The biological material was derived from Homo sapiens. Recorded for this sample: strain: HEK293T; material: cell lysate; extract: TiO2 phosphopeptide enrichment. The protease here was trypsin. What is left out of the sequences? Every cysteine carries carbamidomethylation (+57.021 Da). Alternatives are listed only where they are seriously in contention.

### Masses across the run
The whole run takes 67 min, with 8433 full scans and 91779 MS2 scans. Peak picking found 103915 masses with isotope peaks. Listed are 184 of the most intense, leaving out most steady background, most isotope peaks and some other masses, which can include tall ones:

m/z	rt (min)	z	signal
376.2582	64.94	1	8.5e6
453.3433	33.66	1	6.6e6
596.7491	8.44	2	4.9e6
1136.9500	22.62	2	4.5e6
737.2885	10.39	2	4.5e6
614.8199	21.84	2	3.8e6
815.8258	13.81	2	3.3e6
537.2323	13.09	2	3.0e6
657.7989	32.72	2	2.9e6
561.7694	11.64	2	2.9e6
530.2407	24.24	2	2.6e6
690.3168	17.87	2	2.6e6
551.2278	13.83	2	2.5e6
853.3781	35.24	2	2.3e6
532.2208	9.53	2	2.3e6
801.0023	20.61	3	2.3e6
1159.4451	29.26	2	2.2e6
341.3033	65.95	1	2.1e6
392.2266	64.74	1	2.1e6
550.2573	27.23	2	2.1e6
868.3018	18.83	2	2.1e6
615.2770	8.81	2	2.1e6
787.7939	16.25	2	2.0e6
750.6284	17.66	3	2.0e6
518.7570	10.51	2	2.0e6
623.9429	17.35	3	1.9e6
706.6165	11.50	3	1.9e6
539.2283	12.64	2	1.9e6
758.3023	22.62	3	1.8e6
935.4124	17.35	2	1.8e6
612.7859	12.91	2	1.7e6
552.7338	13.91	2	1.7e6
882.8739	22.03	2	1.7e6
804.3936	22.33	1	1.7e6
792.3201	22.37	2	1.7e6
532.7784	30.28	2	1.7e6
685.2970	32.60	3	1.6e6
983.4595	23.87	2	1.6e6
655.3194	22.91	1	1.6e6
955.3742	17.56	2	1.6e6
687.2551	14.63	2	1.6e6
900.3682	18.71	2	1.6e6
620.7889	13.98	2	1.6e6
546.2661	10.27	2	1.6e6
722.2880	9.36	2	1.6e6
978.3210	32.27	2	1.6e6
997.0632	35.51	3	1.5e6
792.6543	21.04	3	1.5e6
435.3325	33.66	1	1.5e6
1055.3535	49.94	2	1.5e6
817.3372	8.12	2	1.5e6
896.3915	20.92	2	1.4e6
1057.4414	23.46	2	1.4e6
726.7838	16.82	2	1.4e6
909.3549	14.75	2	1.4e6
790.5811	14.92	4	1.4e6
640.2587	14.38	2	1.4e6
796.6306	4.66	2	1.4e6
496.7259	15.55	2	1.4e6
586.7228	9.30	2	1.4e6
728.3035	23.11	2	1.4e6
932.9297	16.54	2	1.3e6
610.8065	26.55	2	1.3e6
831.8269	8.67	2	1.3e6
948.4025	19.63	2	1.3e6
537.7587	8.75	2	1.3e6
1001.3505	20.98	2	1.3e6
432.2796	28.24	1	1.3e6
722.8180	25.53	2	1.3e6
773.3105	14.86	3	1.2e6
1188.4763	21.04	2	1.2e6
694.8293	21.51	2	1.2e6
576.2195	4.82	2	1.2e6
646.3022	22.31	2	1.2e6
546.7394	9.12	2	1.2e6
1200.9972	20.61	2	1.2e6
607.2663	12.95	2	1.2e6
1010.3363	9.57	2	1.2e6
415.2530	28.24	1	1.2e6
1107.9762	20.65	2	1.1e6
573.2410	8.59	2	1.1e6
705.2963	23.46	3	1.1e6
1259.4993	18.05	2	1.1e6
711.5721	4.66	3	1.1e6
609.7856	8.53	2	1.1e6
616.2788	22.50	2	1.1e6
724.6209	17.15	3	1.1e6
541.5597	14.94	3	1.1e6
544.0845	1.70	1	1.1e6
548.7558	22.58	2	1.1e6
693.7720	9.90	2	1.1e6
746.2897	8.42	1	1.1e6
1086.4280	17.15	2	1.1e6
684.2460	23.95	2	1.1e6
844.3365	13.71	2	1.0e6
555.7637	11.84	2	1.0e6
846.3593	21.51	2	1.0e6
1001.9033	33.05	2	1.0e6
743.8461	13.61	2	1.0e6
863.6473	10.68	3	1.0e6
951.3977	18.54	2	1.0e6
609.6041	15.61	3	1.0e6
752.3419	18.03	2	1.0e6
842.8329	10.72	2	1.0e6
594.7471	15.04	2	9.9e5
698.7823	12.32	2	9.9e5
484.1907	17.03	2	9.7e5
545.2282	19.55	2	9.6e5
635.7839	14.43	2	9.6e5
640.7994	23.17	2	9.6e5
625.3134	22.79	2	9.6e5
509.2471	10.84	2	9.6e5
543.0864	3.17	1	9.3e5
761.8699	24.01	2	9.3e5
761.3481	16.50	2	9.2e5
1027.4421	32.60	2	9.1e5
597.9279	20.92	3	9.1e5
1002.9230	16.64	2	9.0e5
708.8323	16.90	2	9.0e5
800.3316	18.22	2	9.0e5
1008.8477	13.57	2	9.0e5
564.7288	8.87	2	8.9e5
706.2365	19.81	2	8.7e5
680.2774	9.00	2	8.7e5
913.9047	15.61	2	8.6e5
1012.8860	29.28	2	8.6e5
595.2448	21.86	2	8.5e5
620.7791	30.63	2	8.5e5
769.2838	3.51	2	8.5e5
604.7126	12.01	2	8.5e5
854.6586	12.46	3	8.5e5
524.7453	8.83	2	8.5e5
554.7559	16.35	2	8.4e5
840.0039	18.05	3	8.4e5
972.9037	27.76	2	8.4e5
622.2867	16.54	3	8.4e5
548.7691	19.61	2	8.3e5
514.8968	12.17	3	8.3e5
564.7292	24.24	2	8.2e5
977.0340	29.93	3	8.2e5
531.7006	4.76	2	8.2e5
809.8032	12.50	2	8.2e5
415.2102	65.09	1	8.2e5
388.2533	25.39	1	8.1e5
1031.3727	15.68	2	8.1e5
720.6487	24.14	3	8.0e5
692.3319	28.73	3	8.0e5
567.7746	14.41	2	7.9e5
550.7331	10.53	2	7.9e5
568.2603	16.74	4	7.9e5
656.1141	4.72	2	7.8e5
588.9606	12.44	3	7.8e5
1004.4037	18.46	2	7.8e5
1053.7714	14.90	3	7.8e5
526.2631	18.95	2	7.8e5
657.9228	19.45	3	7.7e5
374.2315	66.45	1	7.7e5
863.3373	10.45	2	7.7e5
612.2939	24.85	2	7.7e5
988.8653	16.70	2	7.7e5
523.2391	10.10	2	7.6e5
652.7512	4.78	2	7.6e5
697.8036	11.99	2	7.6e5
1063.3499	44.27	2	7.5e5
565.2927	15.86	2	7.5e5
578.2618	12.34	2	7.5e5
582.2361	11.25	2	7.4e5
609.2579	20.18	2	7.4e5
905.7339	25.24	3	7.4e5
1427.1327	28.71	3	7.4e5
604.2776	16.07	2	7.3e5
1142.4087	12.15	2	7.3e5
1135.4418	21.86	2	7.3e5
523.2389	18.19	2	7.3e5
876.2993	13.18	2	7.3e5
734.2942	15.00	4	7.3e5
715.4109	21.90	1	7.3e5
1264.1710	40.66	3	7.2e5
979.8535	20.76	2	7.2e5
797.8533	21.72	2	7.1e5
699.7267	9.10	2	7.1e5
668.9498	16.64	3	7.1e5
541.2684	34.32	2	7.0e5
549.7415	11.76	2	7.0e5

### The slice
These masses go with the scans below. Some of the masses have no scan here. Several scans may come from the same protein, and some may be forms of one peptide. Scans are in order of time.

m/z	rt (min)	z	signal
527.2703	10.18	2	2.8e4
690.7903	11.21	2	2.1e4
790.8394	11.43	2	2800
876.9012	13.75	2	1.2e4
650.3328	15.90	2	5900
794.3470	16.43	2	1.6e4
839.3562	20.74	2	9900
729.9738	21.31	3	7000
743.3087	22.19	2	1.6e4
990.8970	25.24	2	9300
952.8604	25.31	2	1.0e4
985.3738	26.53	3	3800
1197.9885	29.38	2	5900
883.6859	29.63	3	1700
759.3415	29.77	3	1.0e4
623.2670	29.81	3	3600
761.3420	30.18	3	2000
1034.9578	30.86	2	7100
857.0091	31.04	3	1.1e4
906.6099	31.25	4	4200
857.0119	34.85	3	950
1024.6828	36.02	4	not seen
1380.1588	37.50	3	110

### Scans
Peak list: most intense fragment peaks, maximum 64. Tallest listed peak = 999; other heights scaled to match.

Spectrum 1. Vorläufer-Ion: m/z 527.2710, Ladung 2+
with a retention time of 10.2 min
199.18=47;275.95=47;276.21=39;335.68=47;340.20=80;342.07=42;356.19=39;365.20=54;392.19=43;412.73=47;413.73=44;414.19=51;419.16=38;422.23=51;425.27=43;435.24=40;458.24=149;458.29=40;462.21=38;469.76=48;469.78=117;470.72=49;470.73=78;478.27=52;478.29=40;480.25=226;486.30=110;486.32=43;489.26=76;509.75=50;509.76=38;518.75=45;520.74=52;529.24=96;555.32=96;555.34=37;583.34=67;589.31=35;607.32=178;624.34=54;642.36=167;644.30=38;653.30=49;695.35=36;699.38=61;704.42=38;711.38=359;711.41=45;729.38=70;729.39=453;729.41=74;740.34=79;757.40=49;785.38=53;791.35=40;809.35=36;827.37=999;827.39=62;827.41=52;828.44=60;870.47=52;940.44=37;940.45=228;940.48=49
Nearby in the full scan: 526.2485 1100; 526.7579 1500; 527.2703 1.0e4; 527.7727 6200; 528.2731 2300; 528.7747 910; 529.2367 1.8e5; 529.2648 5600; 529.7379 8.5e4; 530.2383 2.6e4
Assignment: IISSS(+79.97)PNKK 98%
Protein: Zinc finger protein 507 (ZNF507, Q8TCN5)
Fragment ions:
y4	486.30
y5	653.30
y6	740.34
y7	827.37
y7(2+)	414.19
y8	940.45
y8(2+)	470.73
y5-H3PO4	555.32
y6-H3PO4	642.36
y7-H3PO4	729.39
y7-H2O	809.35
y7-H3PO4(2+)	365.20
y8-NH3(2+)	462.21
a2	199.18
p-H3PO4(2+)	478.29
p-NH3(2+)	518.75
PNK internal	340.20
SSS(+79.97) internal	342.07

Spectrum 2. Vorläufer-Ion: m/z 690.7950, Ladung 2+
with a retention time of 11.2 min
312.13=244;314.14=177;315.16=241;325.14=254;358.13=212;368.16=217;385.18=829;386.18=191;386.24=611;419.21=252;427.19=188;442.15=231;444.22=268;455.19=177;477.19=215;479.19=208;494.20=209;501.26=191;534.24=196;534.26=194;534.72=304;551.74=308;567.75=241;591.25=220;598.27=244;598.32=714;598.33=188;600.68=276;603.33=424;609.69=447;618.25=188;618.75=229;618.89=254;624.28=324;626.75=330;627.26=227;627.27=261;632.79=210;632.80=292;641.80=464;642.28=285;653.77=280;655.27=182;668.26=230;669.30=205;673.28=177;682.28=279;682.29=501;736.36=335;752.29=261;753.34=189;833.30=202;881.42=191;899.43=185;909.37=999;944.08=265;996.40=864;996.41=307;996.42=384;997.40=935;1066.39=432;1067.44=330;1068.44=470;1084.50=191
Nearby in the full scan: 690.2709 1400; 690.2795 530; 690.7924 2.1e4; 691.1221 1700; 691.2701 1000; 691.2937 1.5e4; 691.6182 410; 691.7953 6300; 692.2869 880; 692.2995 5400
Assignment: GAANASGSS(+79.97)PDAPAK 75%; GAANASGS(+79.97)SPDAPAK 25%
Positional isomers that this scan does not fully resolve.
Protein: Triple functional domain protein (TRIO, O75962)
Fragment ions, assuming the first:
y4	386.24
y5	501.26
y6	598.32
y9	909.37
y9(2+)	455.19
y10	996.41
y11	1067.44
y12(2+)	591.25
y13(2+)	626.75
b4	314.14
b5	385.18
b12	1066.39
y13-NH3(2+)	618.25
y14-NH3(2+)	653.77
b5-NH3	368.16
b8-H2O	598.27
p-H3PO4(2+)	641.80
p-NH3(2+)	682.28
y13-NH3(2+)+i	618.75

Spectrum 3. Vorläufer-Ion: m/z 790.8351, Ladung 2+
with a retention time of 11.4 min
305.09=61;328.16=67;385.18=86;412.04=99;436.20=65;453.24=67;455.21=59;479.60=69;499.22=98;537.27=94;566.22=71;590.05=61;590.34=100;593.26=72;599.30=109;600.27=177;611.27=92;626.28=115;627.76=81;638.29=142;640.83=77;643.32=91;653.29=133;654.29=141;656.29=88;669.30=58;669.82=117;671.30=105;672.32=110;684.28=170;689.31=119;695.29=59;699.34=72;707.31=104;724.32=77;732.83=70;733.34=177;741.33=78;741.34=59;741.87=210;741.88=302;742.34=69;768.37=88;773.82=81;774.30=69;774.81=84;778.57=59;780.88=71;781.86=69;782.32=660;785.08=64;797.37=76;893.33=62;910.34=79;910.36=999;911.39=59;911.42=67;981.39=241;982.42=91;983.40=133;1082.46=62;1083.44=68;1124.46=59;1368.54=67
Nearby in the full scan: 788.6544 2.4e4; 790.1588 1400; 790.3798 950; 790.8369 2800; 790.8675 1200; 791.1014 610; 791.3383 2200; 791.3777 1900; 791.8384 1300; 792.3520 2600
Assignment: VNNGNTAPEDSS(+79.97)PAK 75%; VNNGNTAPEDS(+79.97)SPAK 25%
Positional isomers that this scan does not fully resolve.
Protein: Poly [ADP-ribose] polymerase 2 (PARP2, Q9UGN5)
Fragment ions, assuming the first:
y8	910.36
y9	981.39
y10	1082.46
y13(2+)	684.28
b3	328.16
b4	385.18
b5	499.22
b6	600.27
b7	671.30
b8	768.37
y8-NH3	893.33
b7-H2O	653.29
b7-NH3	654.29
a7	643.32
p-NH3(2+)	782.32

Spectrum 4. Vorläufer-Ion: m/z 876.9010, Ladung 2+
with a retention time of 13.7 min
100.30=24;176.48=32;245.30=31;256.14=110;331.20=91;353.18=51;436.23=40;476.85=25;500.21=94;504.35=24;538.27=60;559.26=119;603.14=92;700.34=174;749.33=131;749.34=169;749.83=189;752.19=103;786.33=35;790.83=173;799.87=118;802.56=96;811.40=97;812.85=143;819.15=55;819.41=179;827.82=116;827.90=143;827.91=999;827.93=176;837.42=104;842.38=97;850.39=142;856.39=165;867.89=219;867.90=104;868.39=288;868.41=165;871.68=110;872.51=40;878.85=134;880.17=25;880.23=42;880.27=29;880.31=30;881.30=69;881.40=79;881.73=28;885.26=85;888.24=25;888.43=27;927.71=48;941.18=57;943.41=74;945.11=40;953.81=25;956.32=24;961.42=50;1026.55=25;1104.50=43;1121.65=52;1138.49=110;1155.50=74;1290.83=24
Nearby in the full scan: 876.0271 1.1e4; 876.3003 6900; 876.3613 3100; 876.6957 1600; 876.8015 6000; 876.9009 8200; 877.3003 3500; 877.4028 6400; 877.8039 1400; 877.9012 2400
Assignment: GPTPSGTNVGSSGRS(+79.97)PSK 30%; GPTPSGTNVGS(+79.97)SGRSPSK 10%; GPTPSGTNVGSS(+79.97)GRSPSK 5%; something unlisted 55%
Positional isomers that this scan does not fully resolve.
Protein: Protein transport protein Sec61 subunit beta (SEC61B, P60468), if the peptide is right
Fragment ions, assuming the first:
y3	331.20
y11	1155.50
y15(2+)	749.34
y16(2+)	799.87
b4	353.18
b9	811.40
b10	868.41
y11-NH3	1138.49
y15-H3PO4(2+)	700.34
b10-H2O	850.39
p-H3PO4(2+)	827.91
p-H2O(2+)	867.89
p-NH3(2+)	868.39

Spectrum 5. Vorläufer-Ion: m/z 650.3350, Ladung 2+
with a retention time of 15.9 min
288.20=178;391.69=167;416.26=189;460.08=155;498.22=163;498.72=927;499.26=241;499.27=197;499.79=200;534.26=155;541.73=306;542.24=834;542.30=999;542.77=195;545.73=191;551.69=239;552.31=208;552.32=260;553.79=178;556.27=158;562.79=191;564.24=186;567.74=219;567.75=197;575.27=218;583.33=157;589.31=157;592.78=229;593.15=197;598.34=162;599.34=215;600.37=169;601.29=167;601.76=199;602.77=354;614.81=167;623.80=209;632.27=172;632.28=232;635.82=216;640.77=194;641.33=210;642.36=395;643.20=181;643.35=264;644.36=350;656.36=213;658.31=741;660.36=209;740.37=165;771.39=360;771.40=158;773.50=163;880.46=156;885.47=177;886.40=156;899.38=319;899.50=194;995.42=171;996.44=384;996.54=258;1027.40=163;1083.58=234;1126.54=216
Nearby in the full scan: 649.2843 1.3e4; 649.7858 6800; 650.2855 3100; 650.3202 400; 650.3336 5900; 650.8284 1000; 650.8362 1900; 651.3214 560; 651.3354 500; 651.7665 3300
Assignment: SESPKEPEQLR 99%
Protein: Heterogeneous nuclear ribonucleoprotein A1 (HNRNPA1, P09651) (or a close relative)
Fragment ions:
y2	288.20
y3	416.26
y5	642.36
y6	771.40
y7	899.50
y9	1083.58
y9(2+)	542.30
b6	658.31
b9-NH3(2+)	498.22
p-H2O(2+)	641.33

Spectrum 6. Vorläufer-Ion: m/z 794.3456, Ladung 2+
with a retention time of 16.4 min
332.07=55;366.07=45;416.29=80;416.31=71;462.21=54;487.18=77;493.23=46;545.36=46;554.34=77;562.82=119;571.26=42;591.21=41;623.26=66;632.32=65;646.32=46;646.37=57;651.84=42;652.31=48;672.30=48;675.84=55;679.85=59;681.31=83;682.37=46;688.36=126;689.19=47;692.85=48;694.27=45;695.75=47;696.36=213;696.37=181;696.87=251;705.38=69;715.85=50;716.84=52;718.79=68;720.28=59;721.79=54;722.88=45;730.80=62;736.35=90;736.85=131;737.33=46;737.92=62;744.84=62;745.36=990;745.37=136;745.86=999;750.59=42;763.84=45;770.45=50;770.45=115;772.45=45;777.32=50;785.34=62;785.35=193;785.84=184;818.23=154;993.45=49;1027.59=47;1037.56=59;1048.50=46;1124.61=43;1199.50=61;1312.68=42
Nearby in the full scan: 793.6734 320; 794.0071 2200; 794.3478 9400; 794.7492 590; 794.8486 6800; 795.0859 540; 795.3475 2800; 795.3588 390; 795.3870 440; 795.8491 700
Assignment: S(+79.97)ES(+79.97)PKEPEQLRK 99%
Protein: Heterogeneous nuclear ribonucleoprotein A1 (HNRNPA1, P09651) (or a close relative)
Fragment ions:
y6	770.45
y8	1027.59
y9(2+)	562.82
y10(2+)	646.32
b5	689.19
b6	818.23
b3-H3PO4	366.07
b5-H3PO4	591.21
b11-H3PO4(2+)	672.30
p-H3PO4(2+)	745.36
p-H2O(2+)	785.34
p-H3PO4(2+)+i	745.86

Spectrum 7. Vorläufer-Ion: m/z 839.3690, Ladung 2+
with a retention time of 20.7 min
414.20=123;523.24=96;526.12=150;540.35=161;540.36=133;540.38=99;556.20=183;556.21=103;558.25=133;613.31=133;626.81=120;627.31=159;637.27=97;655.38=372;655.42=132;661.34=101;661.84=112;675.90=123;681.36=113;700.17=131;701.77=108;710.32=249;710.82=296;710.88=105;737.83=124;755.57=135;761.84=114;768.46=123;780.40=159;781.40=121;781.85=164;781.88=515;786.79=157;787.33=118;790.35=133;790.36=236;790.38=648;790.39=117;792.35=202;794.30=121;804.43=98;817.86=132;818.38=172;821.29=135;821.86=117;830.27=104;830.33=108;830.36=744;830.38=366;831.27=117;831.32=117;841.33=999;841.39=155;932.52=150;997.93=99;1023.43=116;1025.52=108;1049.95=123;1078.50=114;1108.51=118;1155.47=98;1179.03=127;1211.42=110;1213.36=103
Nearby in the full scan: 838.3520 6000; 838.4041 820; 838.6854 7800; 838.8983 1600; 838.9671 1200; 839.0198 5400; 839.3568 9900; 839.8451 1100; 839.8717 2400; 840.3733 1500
Assignment: EEPS(+79.97)EEEIDAPKPK 70%; something unlisted 30%
Protein: Nucleolar RNA helicase 2 (DDX21, Q9NR30), if the peptide is right
Fragment ions:
y5	540.35
y6	655.38
y7	768.46
y12(2+)	710.32
y12-H3PO4(2+)	661.34
p-H3PO4(2+)	790.38
p-H2O(2+)	830.36
y12-H3PO4(2+)+i	661.84

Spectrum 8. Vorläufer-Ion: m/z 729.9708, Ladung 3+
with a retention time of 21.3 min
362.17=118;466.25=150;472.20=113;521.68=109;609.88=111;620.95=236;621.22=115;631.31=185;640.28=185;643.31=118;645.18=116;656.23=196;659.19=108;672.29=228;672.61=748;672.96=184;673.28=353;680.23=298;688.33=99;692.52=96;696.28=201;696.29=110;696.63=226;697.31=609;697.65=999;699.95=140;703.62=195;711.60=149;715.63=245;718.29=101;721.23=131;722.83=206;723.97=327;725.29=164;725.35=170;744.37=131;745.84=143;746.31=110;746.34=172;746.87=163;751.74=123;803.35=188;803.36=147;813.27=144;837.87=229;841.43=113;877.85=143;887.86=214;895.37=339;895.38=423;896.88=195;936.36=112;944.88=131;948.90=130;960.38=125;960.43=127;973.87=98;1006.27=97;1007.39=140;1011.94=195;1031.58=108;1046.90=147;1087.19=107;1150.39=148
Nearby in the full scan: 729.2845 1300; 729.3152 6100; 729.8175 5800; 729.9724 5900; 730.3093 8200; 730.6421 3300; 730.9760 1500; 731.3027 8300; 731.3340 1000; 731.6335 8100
Assignment: TAKDS(+79.97)DDDDDVAVTVDRDR 90%
Protein: Syntaxin-1A (STX1A, Q16623)
Fragment ions:
y8(2+)	466.25
y12(2+)	688.33
y13(2+)	745.84
y14(2+)	803.35
y17(3+)	672.61
y18(3+)	696.29
b7	813.27
b18(2+)	1007.39
y5-NH3	643.31
y6-NH3	744.37
y15-H3PO4(2+)	837.87
y15-H2O(2+)	877.85
y16-H3PO4(2+)	895.38
b6-H2O	680.23
b12-NH3(2+)	656.23
p-H3PO4(3+)	697.31
p-H2O(3+)	723.97
y18(3+)+i	696.63
p-H3PO4(3+)+i	697.65
y13(2+)+i	746.34

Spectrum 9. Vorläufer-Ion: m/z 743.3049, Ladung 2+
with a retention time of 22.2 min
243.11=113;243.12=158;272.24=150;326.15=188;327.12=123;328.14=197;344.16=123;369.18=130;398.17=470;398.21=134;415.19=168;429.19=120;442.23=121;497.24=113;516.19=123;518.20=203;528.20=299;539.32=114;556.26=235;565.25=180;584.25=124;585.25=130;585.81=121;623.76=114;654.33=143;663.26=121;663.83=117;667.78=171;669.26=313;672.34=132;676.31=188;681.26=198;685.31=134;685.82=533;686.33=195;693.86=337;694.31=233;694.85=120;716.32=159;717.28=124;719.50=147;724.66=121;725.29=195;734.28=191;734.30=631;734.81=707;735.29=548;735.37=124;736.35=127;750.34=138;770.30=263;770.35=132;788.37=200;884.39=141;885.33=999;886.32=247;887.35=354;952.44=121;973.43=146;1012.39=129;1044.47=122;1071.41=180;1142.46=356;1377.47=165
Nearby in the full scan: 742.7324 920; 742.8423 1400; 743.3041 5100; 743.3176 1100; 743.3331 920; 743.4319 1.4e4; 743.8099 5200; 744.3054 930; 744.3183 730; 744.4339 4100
Assignment: QNTAWDTETS(+79.97)PR 85%; QNTAWDTET(+79.97)SPR 10%
Positional isomers that this scan does not fully resolve.
Protein: Trinucleotide repeat-containing gene 6A protein (TNRC6A, Q8NDV7)
Fragment ions, assuming the first:
y5	669.26
y6	770.30
y7	885.33
y8	1071.41
y9	1142.46
b2	243.11
b3	344.16
b4	415.19
y4-H3PO4	442.23
y6-H3PO4	672.34
y8-H3PO4	973.43
y9-H3PO4	1044.47
b3-H2O	326.15
b3-NH3	327.12
b4-NH3	398.17
b5-NH3	584.25
p-H3PO4(2+)	694.31
p-H2O(2+)	734.30
p-H2O(2+)+i	734.81

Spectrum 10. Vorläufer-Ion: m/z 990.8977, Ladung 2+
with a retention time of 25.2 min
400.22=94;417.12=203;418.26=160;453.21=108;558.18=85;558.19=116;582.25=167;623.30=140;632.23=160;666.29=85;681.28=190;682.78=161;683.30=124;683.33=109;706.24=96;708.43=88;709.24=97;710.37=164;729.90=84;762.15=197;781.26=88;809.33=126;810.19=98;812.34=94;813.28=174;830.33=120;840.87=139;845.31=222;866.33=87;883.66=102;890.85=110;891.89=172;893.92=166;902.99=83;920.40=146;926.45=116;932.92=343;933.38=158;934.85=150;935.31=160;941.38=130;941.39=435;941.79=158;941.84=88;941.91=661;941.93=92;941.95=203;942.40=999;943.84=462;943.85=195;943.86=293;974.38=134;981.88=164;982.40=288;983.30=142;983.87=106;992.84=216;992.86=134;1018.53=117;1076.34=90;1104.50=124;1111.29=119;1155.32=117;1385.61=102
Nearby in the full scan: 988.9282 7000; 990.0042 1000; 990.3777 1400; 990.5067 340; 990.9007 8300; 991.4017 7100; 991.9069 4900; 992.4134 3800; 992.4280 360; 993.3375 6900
Assignment: TTKS(+79.97)PS(+79.97)DSGYSYETIGK 40%; TTKS(+79.97)PSDS(+79.97)GYSYETIGK 30%; TTKS(+79.97)PSDSGYS(+79.97)YETIGK 15%; something unlisted 15%
Positional isomers that this scan does not fully resolve.
Protein: Microtubule-associated protein 1B (MAP1B, P46821), if the peptide is right
Fragment ions, assuming the first:
y4	418.26
y6	710.37
y10	1104.50
y13-H3PO4	1385.61
y15-H3PO4(2+)	840.87
b4-H3PO4	400.22
b8-H3PO4	866.33
b12-NH3(2+)	709.24
p-H3PO4(2+)	941.91
p-H2O(2+)	981.88
p-NH3(2+)	982.40

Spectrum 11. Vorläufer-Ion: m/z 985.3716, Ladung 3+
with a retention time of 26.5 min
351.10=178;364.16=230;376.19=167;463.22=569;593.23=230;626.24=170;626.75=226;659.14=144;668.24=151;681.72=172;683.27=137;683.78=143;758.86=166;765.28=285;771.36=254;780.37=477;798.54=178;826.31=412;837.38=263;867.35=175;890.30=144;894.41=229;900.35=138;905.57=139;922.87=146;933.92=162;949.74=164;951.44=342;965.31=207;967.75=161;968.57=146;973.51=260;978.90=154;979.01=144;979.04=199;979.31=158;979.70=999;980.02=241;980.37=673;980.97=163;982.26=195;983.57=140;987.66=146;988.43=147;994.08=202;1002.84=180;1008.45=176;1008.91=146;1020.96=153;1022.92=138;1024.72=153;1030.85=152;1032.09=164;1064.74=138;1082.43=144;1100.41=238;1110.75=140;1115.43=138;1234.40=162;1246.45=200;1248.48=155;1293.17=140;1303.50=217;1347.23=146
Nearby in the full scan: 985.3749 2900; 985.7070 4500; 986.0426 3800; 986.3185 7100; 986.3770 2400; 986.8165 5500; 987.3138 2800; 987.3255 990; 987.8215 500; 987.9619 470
Assignment: GGGGYGGSGDGYNGFGNDGGY(+79.97)GGGGPGYSGGSR 85%; something unlisted 15%
Protein: Heterogeneous nuclear ribonucleoprotein A1 (HNRNPA1, P09651)
Fragment ions:
y4	376.19
y5	463.22
y8	780.37
y9	837.38
y10	894.41
y11	951.44
y12	1008.45
y13(2+)	626.24
y15(2+)	683.27
y18(2+)	826.31
b8	593.23
b10	765.28
b15	1303.50
p-NH3(3+)	979.70
y13(2+)+i	626.75

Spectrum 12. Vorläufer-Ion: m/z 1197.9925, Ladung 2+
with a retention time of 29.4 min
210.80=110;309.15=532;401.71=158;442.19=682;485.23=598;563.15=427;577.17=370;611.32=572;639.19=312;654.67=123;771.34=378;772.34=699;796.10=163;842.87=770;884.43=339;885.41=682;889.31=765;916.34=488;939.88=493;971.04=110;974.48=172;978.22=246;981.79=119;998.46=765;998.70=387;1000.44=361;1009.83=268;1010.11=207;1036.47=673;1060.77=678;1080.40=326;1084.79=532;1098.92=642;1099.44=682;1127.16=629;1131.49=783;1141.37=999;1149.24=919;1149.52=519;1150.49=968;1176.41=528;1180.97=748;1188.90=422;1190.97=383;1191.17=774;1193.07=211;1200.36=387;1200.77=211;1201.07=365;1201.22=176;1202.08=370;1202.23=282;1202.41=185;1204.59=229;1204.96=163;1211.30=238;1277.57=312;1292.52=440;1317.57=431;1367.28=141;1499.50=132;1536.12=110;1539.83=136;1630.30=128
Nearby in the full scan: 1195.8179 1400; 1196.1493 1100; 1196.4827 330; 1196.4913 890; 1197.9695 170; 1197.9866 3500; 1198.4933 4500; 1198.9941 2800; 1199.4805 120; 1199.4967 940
Assignment: TPQASTY(+79.97)SYETSDLCYTAEK 50%; TPQASTYSY(+79.97)ETSDLCYTAEK 35%; something unlisted 15%
Positional isomers that this scan does not fully resolve.
Protein: Microtubule-associated protein 1B (MAP1B, P46821)
Fragment ions, assuming the first:
y5	611.32
y6	771.34
y7	884.43
y18(2+)	1098.92
b5	485.23
b8	916.34
b3-H2O	309.15

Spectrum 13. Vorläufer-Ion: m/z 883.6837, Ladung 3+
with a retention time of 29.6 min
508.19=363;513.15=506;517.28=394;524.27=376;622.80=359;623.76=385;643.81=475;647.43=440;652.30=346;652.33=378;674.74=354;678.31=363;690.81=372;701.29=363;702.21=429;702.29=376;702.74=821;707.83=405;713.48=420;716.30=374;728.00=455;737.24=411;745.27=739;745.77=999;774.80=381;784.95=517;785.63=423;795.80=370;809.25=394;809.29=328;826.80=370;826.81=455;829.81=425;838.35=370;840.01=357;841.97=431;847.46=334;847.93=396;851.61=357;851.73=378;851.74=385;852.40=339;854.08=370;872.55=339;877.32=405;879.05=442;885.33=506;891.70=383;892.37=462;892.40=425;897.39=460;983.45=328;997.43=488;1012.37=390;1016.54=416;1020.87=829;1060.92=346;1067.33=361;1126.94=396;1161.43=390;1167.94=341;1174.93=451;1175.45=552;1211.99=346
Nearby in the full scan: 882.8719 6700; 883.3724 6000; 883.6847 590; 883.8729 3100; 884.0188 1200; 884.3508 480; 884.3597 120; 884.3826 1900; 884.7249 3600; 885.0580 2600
Assignment: LDSSEMDHSENEDYTMSS(+79.97)PLPGK 40%; LDSSEMDHSENEDYTMS(+79.97)SPLPGK 15%; something unlisted 45%
Positional isomers that this scan does not fully resolve.
Protein: Sister chromatid cohesion protein PDS5 homolog B (PDS5B, Q9NTI5), if the peptide is right
Fragment ions, assuming the first:
y6	678.31
y9	997.43
b13(2+)	745.27
b14(2+)	826.81
b15(2+)	877.32
b20(2+)	1174.93
b18-H3PO4(2+)	1020.87
b13(2+)+i	745.77

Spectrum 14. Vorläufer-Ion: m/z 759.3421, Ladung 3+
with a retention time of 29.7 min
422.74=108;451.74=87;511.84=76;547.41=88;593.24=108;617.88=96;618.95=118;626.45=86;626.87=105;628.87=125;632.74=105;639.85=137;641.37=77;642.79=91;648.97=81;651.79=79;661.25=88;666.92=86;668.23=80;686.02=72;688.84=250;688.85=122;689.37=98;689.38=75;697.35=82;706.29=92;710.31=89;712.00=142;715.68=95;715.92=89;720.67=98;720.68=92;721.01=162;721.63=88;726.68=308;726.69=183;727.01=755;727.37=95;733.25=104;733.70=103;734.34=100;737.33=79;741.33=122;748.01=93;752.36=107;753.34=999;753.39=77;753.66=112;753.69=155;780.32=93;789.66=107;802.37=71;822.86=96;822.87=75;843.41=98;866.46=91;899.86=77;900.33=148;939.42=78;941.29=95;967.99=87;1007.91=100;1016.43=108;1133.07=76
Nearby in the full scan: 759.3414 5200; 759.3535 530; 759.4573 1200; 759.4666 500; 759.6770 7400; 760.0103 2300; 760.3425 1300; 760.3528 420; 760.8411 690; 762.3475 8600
Assignment: ETSEGKTS(+79.97)PS(+79.97)PIRIEEEVK 40%; ETSEGKT(+79.97)SPS(+79.97)PIRIEEEVK 10%; ETS(+79.97)EGKTSPS(+79.97)PIRIEEEVK 5%; something unlisted 45%
Positional isomers that this scan does not fully resolve.
Protein: Histone acetyltransferase KAT6B (KAT6B, Q8WYB5), if the peptide is right
Fragment ions, assuming the first:
y11(2+)	688.84
y13(2+)	822.86
b8	900.33
y11-H3PO4(2+)	639.85
b8-H3PO4	802.37
p-H3PO4(3+)	726.69
p-H2O(3+)	753.34
p-NH3(3+)	753.66

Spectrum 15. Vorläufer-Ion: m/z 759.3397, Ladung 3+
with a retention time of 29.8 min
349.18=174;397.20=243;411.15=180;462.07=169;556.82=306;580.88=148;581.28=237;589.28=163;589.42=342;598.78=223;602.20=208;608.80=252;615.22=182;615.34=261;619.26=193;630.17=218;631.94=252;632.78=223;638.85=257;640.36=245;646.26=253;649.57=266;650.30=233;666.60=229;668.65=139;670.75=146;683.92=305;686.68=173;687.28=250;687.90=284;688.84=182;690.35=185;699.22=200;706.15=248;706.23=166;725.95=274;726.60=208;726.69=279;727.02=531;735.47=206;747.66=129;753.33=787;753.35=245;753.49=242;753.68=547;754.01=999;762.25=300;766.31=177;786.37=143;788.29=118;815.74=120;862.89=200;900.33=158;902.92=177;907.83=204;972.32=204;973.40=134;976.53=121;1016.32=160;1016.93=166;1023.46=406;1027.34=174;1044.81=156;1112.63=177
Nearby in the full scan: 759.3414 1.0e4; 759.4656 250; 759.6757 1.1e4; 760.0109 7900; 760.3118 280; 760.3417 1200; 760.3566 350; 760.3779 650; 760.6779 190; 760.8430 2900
Assignment: ETSEGKTS(+79.97)PS(+79.97)PIRIEEEVK 35%; ETS(+79.97)EGKTSPS(+79.97)PIRIEEEVK 10%; ETSEGKT(+79.97)SPS(+79.97)PIRIEEEVK 10%; something unlisted 45%
Positional isomers that this scan does not fully resolve.
Protein: Histone acetyltransferase KAT6B (KAT6B, Q8WYB5), if the peptide is right
Fragment ions, assuming the first:
y9	1112.63
y9(2+)	556.82
y11(2+)	688.84
y17(2+)	1023.46
b8	900.33
p-H2O(3+)	753.33

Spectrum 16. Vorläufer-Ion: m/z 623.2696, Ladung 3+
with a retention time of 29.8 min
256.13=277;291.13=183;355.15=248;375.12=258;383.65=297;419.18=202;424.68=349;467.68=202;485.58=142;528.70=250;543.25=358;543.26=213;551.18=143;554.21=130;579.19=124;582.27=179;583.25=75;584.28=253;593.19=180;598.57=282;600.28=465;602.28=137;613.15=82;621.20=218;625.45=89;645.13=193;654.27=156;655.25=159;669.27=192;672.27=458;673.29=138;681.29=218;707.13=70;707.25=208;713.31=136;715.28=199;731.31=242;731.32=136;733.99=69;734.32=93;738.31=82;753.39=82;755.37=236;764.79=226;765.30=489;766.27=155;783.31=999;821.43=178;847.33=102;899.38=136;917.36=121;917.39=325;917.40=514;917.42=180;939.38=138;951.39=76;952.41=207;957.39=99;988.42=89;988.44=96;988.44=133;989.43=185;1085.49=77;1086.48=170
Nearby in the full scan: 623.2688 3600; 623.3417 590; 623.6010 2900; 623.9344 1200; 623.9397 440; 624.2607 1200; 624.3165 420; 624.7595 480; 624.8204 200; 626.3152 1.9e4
Assignment: NPIY(+79.97)SQPAWMNDSHK 80%; NPIYS(+79.97)QPAWMNDSHK 5%
Positional isomers that this scan does not fully resolve.
Protein: Terminal uridylyltransferase 7 (TUT7, Q5VYS8)
Fragment ions, assuming the first:
y5	600.28
y6	731.32
y7	917.39
y8	988.44
y9	1085.49
y9(2+)	543.25
b5	655.25
b6	783.31
b8	951.39
y5-H2O	582.27
y5-NH3	583.25
y6-H2O	713.31
y7-H2O	899.38
b4-NH3	551.18
b6-H2O	765.30
b6-NH3	766.27

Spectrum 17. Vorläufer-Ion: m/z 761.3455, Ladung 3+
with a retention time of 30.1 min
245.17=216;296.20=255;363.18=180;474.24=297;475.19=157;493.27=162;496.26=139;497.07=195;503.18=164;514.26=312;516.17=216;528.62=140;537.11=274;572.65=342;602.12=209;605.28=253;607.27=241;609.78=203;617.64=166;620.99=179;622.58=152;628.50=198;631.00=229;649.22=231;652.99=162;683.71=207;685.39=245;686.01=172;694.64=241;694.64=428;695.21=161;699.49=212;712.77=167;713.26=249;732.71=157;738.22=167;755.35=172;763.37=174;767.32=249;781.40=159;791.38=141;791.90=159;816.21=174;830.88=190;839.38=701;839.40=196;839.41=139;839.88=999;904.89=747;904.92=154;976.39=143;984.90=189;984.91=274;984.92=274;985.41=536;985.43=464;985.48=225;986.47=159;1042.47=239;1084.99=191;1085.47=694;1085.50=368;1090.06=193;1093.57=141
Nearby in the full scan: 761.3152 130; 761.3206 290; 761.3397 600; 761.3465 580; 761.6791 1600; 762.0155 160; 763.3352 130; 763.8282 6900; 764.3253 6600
Assignment: ISLCMPESQQQNT(+79.97)PPKSEK 85%; something unlisted 15%
Protein: Probable JmjC domain-containing histone demethylation protein 2C (JMJD1C, Q15652)
Fragment ions:
y3	363.18
y6	685.39
y14(2+)	839.38
y15(2+)	904.89
y16(2+)	984.91
y17(3+)	694.64
b4	474.24
b5	605.28
y10-H2O(2+)	609.78
y16-NH3(2+)	976.39
b3-H2O	296.20
p-H2O(3+)	755.35
y14(2+)+i	839.88
y16(2+)+i	985.41

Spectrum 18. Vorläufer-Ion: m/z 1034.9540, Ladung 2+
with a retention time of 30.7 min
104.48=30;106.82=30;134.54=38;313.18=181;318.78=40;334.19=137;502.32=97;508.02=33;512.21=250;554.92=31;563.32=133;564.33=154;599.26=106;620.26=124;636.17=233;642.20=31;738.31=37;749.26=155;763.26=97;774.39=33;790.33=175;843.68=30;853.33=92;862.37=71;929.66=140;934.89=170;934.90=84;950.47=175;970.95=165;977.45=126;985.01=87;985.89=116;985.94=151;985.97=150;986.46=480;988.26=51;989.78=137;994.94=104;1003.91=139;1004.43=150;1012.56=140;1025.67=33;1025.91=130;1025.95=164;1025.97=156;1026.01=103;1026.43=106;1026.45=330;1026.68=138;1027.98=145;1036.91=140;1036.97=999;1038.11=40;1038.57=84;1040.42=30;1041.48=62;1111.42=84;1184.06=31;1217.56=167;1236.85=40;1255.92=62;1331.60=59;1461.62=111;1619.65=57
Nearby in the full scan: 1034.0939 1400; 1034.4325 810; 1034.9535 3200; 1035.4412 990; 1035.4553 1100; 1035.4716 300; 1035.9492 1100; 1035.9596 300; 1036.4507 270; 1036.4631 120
Assignment: TTKT(+79.97)PEDGDYSYEIIEK 65%; T(+79.97)TKTPEDGDYSYEIIEK 15%; TT(+79.97)KTPEDGDYSYEIIEK 5%
Positional isomers that this scan does not fully resolve.
Protein: Microtubule-associated protein 1B (MAP1B, P46821)
Fragment ions, assuming the first:
y4	502.32
y11	1331.60
b4	512.21
b6	738.31
b7	853.33
p-H3PO4(2+)	985.97
p-H2O(2+)	1025.95
p-NH3(2+)	1026.45

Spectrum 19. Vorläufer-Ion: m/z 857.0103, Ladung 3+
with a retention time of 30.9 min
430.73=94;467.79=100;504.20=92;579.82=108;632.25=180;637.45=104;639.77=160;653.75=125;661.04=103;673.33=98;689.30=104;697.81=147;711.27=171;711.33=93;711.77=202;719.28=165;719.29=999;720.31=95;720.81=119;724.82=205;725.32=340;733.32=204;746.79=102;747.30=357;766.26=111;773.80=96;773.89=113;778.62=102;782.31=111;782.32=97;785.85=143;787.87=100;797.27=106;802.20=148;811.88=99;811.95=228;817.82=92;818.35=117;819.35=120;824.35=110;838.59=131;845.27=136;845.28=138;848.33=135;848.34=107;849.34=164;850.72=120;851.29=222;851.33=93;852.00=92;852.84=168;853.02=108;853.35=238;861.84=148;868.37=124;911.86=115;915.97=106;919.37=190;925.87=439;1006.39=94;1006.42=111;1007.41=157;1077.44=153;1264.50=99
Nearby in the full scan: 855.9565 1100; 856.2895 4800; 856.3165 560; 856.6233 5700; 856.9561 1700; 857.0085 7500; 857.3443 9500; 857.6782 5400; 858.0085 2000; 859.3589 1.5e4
Assignment: TATCHSSSS(+79.97)PPIDAASAEPY(+79.97)GFR 35%; T(+79.97)ATCHSSSSPPIDAASAEPY(+79.97)GFR 15%; TATCHS(+79.97)SSSPPIDAASAEPY(+79.97)GFR 15%; TATCHSS(+79.97)SSPPIDAASAEPY(+79.97)GFR 10%; something unlisted 25%
Positional isomers that this scan does not fully resolve.
Protein: Microtubule-associated protein 1B (MAP1B, P46821), if the peptide is right
Fragment ions, assuming the first:
y5	719.29
y6	848.33
y7	919.37
y8	1006.42
y9	1077.44
y11(2+)	632.25
y14(2+)	785.85
b12(2+)	653.75
b13(2+)	711.27
b14(2+)	746.79
b15(2+)	782.31
b18(2+)	925.87
b14-H3PO4(2+)	697.81
b15-H3PO4(2+)	733.32
p-H3PO4(3+)	824.35
p-NH3(3+)	851.33
b13(2+)+i	711.77

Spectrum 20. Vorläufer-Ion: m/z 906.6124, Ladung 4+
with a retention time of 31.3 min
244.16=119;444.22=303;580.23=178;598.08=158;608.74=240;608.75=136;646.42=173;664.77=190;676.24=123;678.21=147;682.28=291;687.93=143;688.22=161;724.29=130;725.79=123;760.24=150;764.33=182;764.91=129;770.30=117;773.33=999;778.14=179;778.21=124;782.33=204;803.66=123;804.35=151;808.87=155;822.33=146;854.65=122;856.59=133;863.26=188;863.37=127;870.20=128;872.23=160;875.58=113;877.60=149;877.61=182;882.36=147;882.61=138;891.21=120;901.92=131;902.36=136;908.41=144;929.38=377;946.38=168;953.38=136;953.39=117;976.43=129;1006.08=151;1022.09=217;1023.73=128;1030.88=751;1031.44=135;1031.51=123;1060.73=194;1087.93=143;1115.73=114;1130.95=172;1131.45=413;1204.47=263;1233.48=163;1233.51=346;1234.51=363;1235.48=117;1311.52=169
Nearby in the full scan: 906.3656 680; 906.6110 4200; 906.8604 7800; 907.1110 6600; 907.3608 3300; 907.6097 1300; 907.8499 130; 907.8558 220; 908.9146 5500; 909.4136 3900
Assignment: DSGHGSTSVDSEGFSIPDTGSHCSSEY(+79.97)AASSPGDR 60%; something unlisted 40%
Protein: Mismatch repair endonuclease PMS2 (PMS2, P54278), if the peptide is right
Fragment ions:
y4	444.22
y19(2+)	1030.88
y21(2+)	1130.95
y22(2+)	1204.47
y23(3+)	822.33
b12(2+)	580.23
b13(2+)	608.74
b14(2+)	682.28
b15(2+)	725.79
b16(2+)	782.33
b31(3+)	1060.73
b16-H2O(2+)	773.33
p-NH3(4+)	902.36
y21(2+)+i	1131.45

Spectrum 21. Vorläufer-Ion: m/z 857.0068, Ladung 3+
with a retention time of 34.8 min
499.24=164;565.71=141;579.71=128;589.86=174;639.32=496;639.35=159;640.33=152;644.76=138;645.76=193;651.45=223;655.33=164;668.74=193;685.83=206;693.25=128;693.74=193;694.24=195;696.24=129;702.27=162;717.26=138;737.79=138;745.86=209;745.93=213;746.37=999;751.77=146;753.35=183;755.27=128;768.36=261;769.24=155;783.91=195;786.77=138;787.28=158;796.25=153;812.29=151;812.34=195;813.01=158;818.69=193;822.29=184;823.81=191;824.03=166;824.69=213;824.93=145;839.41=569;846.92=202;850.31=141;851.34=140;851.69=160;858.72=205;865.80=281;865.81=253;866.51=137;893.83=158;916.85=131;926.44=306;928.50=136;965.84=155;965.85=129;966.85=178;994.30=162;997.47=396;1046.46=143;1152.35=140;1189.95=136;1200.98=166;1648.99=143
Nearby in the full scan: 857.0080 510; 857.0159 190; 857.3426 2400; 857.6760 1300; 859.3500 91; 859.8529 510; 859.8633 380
Assignment: TATCHS(+79.97)SSS(+79.97)PPIDAASAEPYGFR 15%; T(+79.97)ATCHSSSS(+79.97)PPIDAASAEPYGFR 15%; TATCHSS(+79.97)SS(+79.97)PPIDAASAEPYGFR 15%; TATCHSSS(+79.97)S(+79.97)PPIDAASAEPYGFR 10%; something unlisted 45%
Positional isomers that this scan does not fully resolve.
Protein: Microtubule-associated protein 1B (MAP1B, P46821), if the peptide is right
Fragment ions, assuming the first:
y5	639.32
y6	768.36
y7	839.41
y8	926.44
y9	997.47
y9(2+)	499.24
y14(2+)	745.86
b12(2+)	693.74
b14(2+)	786.77
b15(2+)	822.29
b16(2+)	865.81
b18(2+)	965.85
y21-H2O(2+)	1189.95
b12-H3PO4(2+)	644.76
b13-H3PO4(2+)	702.27
b14-H3PO4(2+)	737.79
b18-H3PO4(2+)	916.85
p-NH3(3+)	851.34

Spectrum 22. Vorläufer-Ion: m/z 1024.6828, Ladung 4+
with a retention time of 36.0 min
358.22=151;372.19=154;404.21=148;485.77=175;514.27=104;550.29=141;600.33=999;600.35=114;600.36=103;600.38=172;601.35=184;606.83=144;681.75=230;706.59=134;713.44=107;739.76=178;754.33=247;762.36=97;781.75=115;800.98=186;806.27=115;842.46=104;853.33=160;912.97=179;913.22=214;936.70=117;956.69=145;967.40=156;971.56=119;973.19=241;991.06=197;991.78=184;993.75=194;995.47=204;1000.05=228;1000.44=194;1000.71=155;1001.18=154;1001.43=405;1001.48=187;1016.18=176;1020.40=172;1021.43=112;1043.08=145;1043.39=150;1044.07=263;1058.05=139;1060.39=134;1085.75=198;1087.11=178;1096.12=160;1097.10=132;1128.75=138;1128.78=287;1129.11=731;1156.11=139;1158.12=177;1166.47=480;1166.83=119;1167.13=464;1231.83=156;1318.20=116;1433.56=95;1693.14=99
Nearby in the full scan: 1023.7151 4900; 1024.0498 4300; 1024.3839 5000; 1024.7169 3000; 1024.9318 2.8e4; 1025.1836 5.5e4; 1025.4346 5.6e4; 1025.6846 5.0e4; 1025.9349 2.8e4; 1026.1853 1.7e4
Assignment: LKNGFPHPEPDCNPS(+79.97)EAASEES(+79.97)NSEIEQEIPVEQK 15%; LKNGFPHPEPDCNPS(+79.97)EAAS(+79.97)EESNSEIEQEIPVEQK 15%; LKNGFPHPEPDCNPS(+79.97)EAASEESNS(+79.97)EIEQEIPVEQK 15%; something unlisted 55%
Positional isomers that this scan does not fully resolve.
Protein: Nucleolar RNA helicase 2 (DDX21, Q9NR30), if the peptide is right
Fragment ions, assuming the first:
y3	404.21
y5	600.33
y7	842.46
y8(2+)	485.77
y9(2+)	550.29
y10(2+)	606.83
b18(2+)	1021.43
b25-H2O(2+)	1433.56

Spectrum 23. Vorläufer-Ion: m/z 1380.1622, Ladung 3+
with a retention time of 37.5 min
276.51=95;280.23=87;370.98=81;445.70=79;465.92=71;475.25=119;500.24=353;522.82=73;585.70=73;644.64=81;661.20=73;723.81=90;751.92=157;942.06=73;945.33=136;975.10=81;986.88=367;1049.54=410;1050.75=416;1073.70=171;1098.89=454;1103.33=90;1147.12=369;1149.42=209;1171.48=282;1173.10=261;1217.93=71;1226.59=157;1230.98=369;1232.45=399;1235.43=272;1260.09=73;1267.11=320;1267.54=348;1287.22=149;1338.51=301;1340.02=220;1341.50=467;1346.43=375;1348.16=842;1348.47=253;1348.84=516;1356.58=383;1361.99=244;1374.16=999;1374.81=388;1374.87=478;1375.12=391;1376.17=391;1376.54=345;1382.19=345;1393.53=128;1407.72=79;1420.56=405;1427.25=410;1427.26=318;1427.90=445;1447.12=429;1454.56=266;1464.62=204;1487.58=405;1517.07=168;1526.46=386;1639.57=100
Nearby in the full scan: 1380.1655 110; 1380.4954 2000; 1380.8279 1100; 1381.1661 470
Assignment: EDEDGMANEDELDNTYTGS(+79.97)GDEDALS(+79.97)EEDDELGEAAK 35%; EDEDGMANEDELDNTYT(+79.97)GSGDEDALS(+79.97)EEDDELGEAAK 15%; EDEDGMANEDELDNTY(+79.97)TGSGDEDALS(+79.97)EEDDELGEAAK 5%; something unlisted 45%
Positional isomers that this scan does not fully resolve.
Protein: Terminal uridylyltransferase 7 (TUT7, Q5VYS8), if the peptide is right
Fragment ions, assuming the first:
y5	475.25
y18(2+)	986.88
y20(2+)	1098.89
y21(2+)	1149.42
y24(2+)	1338.51
y27(2+)	1517.07
b12	1348.47
p-H2O(3+)	1374.16

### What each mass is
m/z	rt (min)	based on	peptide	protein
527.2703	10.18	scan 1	IISSS(+79.97)PNKK	ZNF507
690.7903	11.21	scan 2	GAANASGSS(+79.97)PDAPAK (site uncertain)	TRIO
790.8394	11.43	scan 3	VNNGNTAPEDSS(+79.97)PAK (site uncertain)	PARP2
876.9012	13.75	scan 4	GPTPSGTNVGSSGRS(+79.97)PSK (only a guess)	SEC61B, if the peptide is right
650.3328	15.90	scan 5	SESPKEPEQLR	HNRNPA1 (or a close relative)
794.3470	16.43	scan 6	S(+79.97)ES(+79.97)PKEPEQLRK	HNRNPA1 (or a close relative)
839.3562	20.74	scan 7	EEPS(+79.97)EEEIDAPKPK (uncertain)	DDX21, if the peptide is right
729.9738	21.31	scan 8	TAKDS(+79.97)DDDDDVAVTVDRDR	STX1A
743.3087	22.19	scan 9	QNTAWDTETS(+79.97)PR (site uncertain)	TNRC6A
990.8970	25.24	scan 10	TTKS(+79.97)PS(+79.97)DSGYSYETIGK (only a guess)	MAP1B, if the peptide is right
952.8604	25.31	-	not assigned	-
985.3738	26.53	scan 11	GGGGYGGSGDGYNGFGNDGGY(+79.97)GGGGPGYSGGSR	HNRNPA1
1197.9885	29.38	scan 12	TPQASTY(+79.97)SYETSDLCYTAEK (site uncertain)	MAP1B
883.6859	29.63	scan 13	LDSSEMDHSENEDYTMSS(+79.97)PLPGK (only a guess)	PDS5B, if the peptide is right
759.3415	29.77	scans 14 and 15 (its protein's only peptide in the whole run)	ETSEGKTS(+79.97)PS(+79.97)PIRIEEEVK (only a guess)	KAT6B, if the peptide is right (rests on one peptide)
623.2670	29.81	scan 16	NPIY(+79.97)SQPAWMNDSHK (site uncertain)	TUT7
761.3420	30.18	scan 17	ISLCMPESQQQNT(+79.97)PPKSEK	JMJD1C
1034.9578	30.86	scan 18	TTKT(+79.97)PEDGDYSYEIIEK (site uncertain)	MAP1B
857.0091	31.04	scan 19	TATCHSSSS(+79.97)PPIDAASAEPY(+79.97)GFR (only a guess)	MAP1B, if the peptide is right
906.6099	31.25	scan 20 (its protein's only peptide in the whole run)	DSGHGSTSVDSEGFSIPDTGSHCSSEY(+79.97)AASSPGDR (uncertain)	PMS2, if the peptide is right (rests on one peptide)
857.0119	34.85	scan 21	TATCHS(+79.97)SSS(+79.97)PPIDAASAEPYGFR (only a guess)	MAP1B, if the peptide is right
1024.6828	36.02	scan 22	LKNGFPHPEPDCNPS(+79.97)EAASEES(+79.97)NSEIEQEIPVEQK (only a guess)	DDX21, if the peptide is right
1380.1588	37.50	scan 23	EDEDGMANEDELDNTYTGS(+79.97)GDEDALS(+79.97)EEDDELGEAAK (only a guess)	TUT7, if the peptide is right

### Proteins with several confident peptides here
- Scans 5, 6 and 11: 3 peptides of Heterogeneous nuclear ribonucleoprotein A1 (HNRNPA1, P09651). These scans cover residues 4-15 and 233-265 of its 372 residues. 2 of the peptides could also come from a close relative.
- Scans 12 and 18: 2 peptides of Microtubule-associated protein 1B (MAP1B, P46821). These scans cover residues 1929-1945 and 2051-2070 of its 2468 residues. Scans 10, 19 and 21 may belong here too.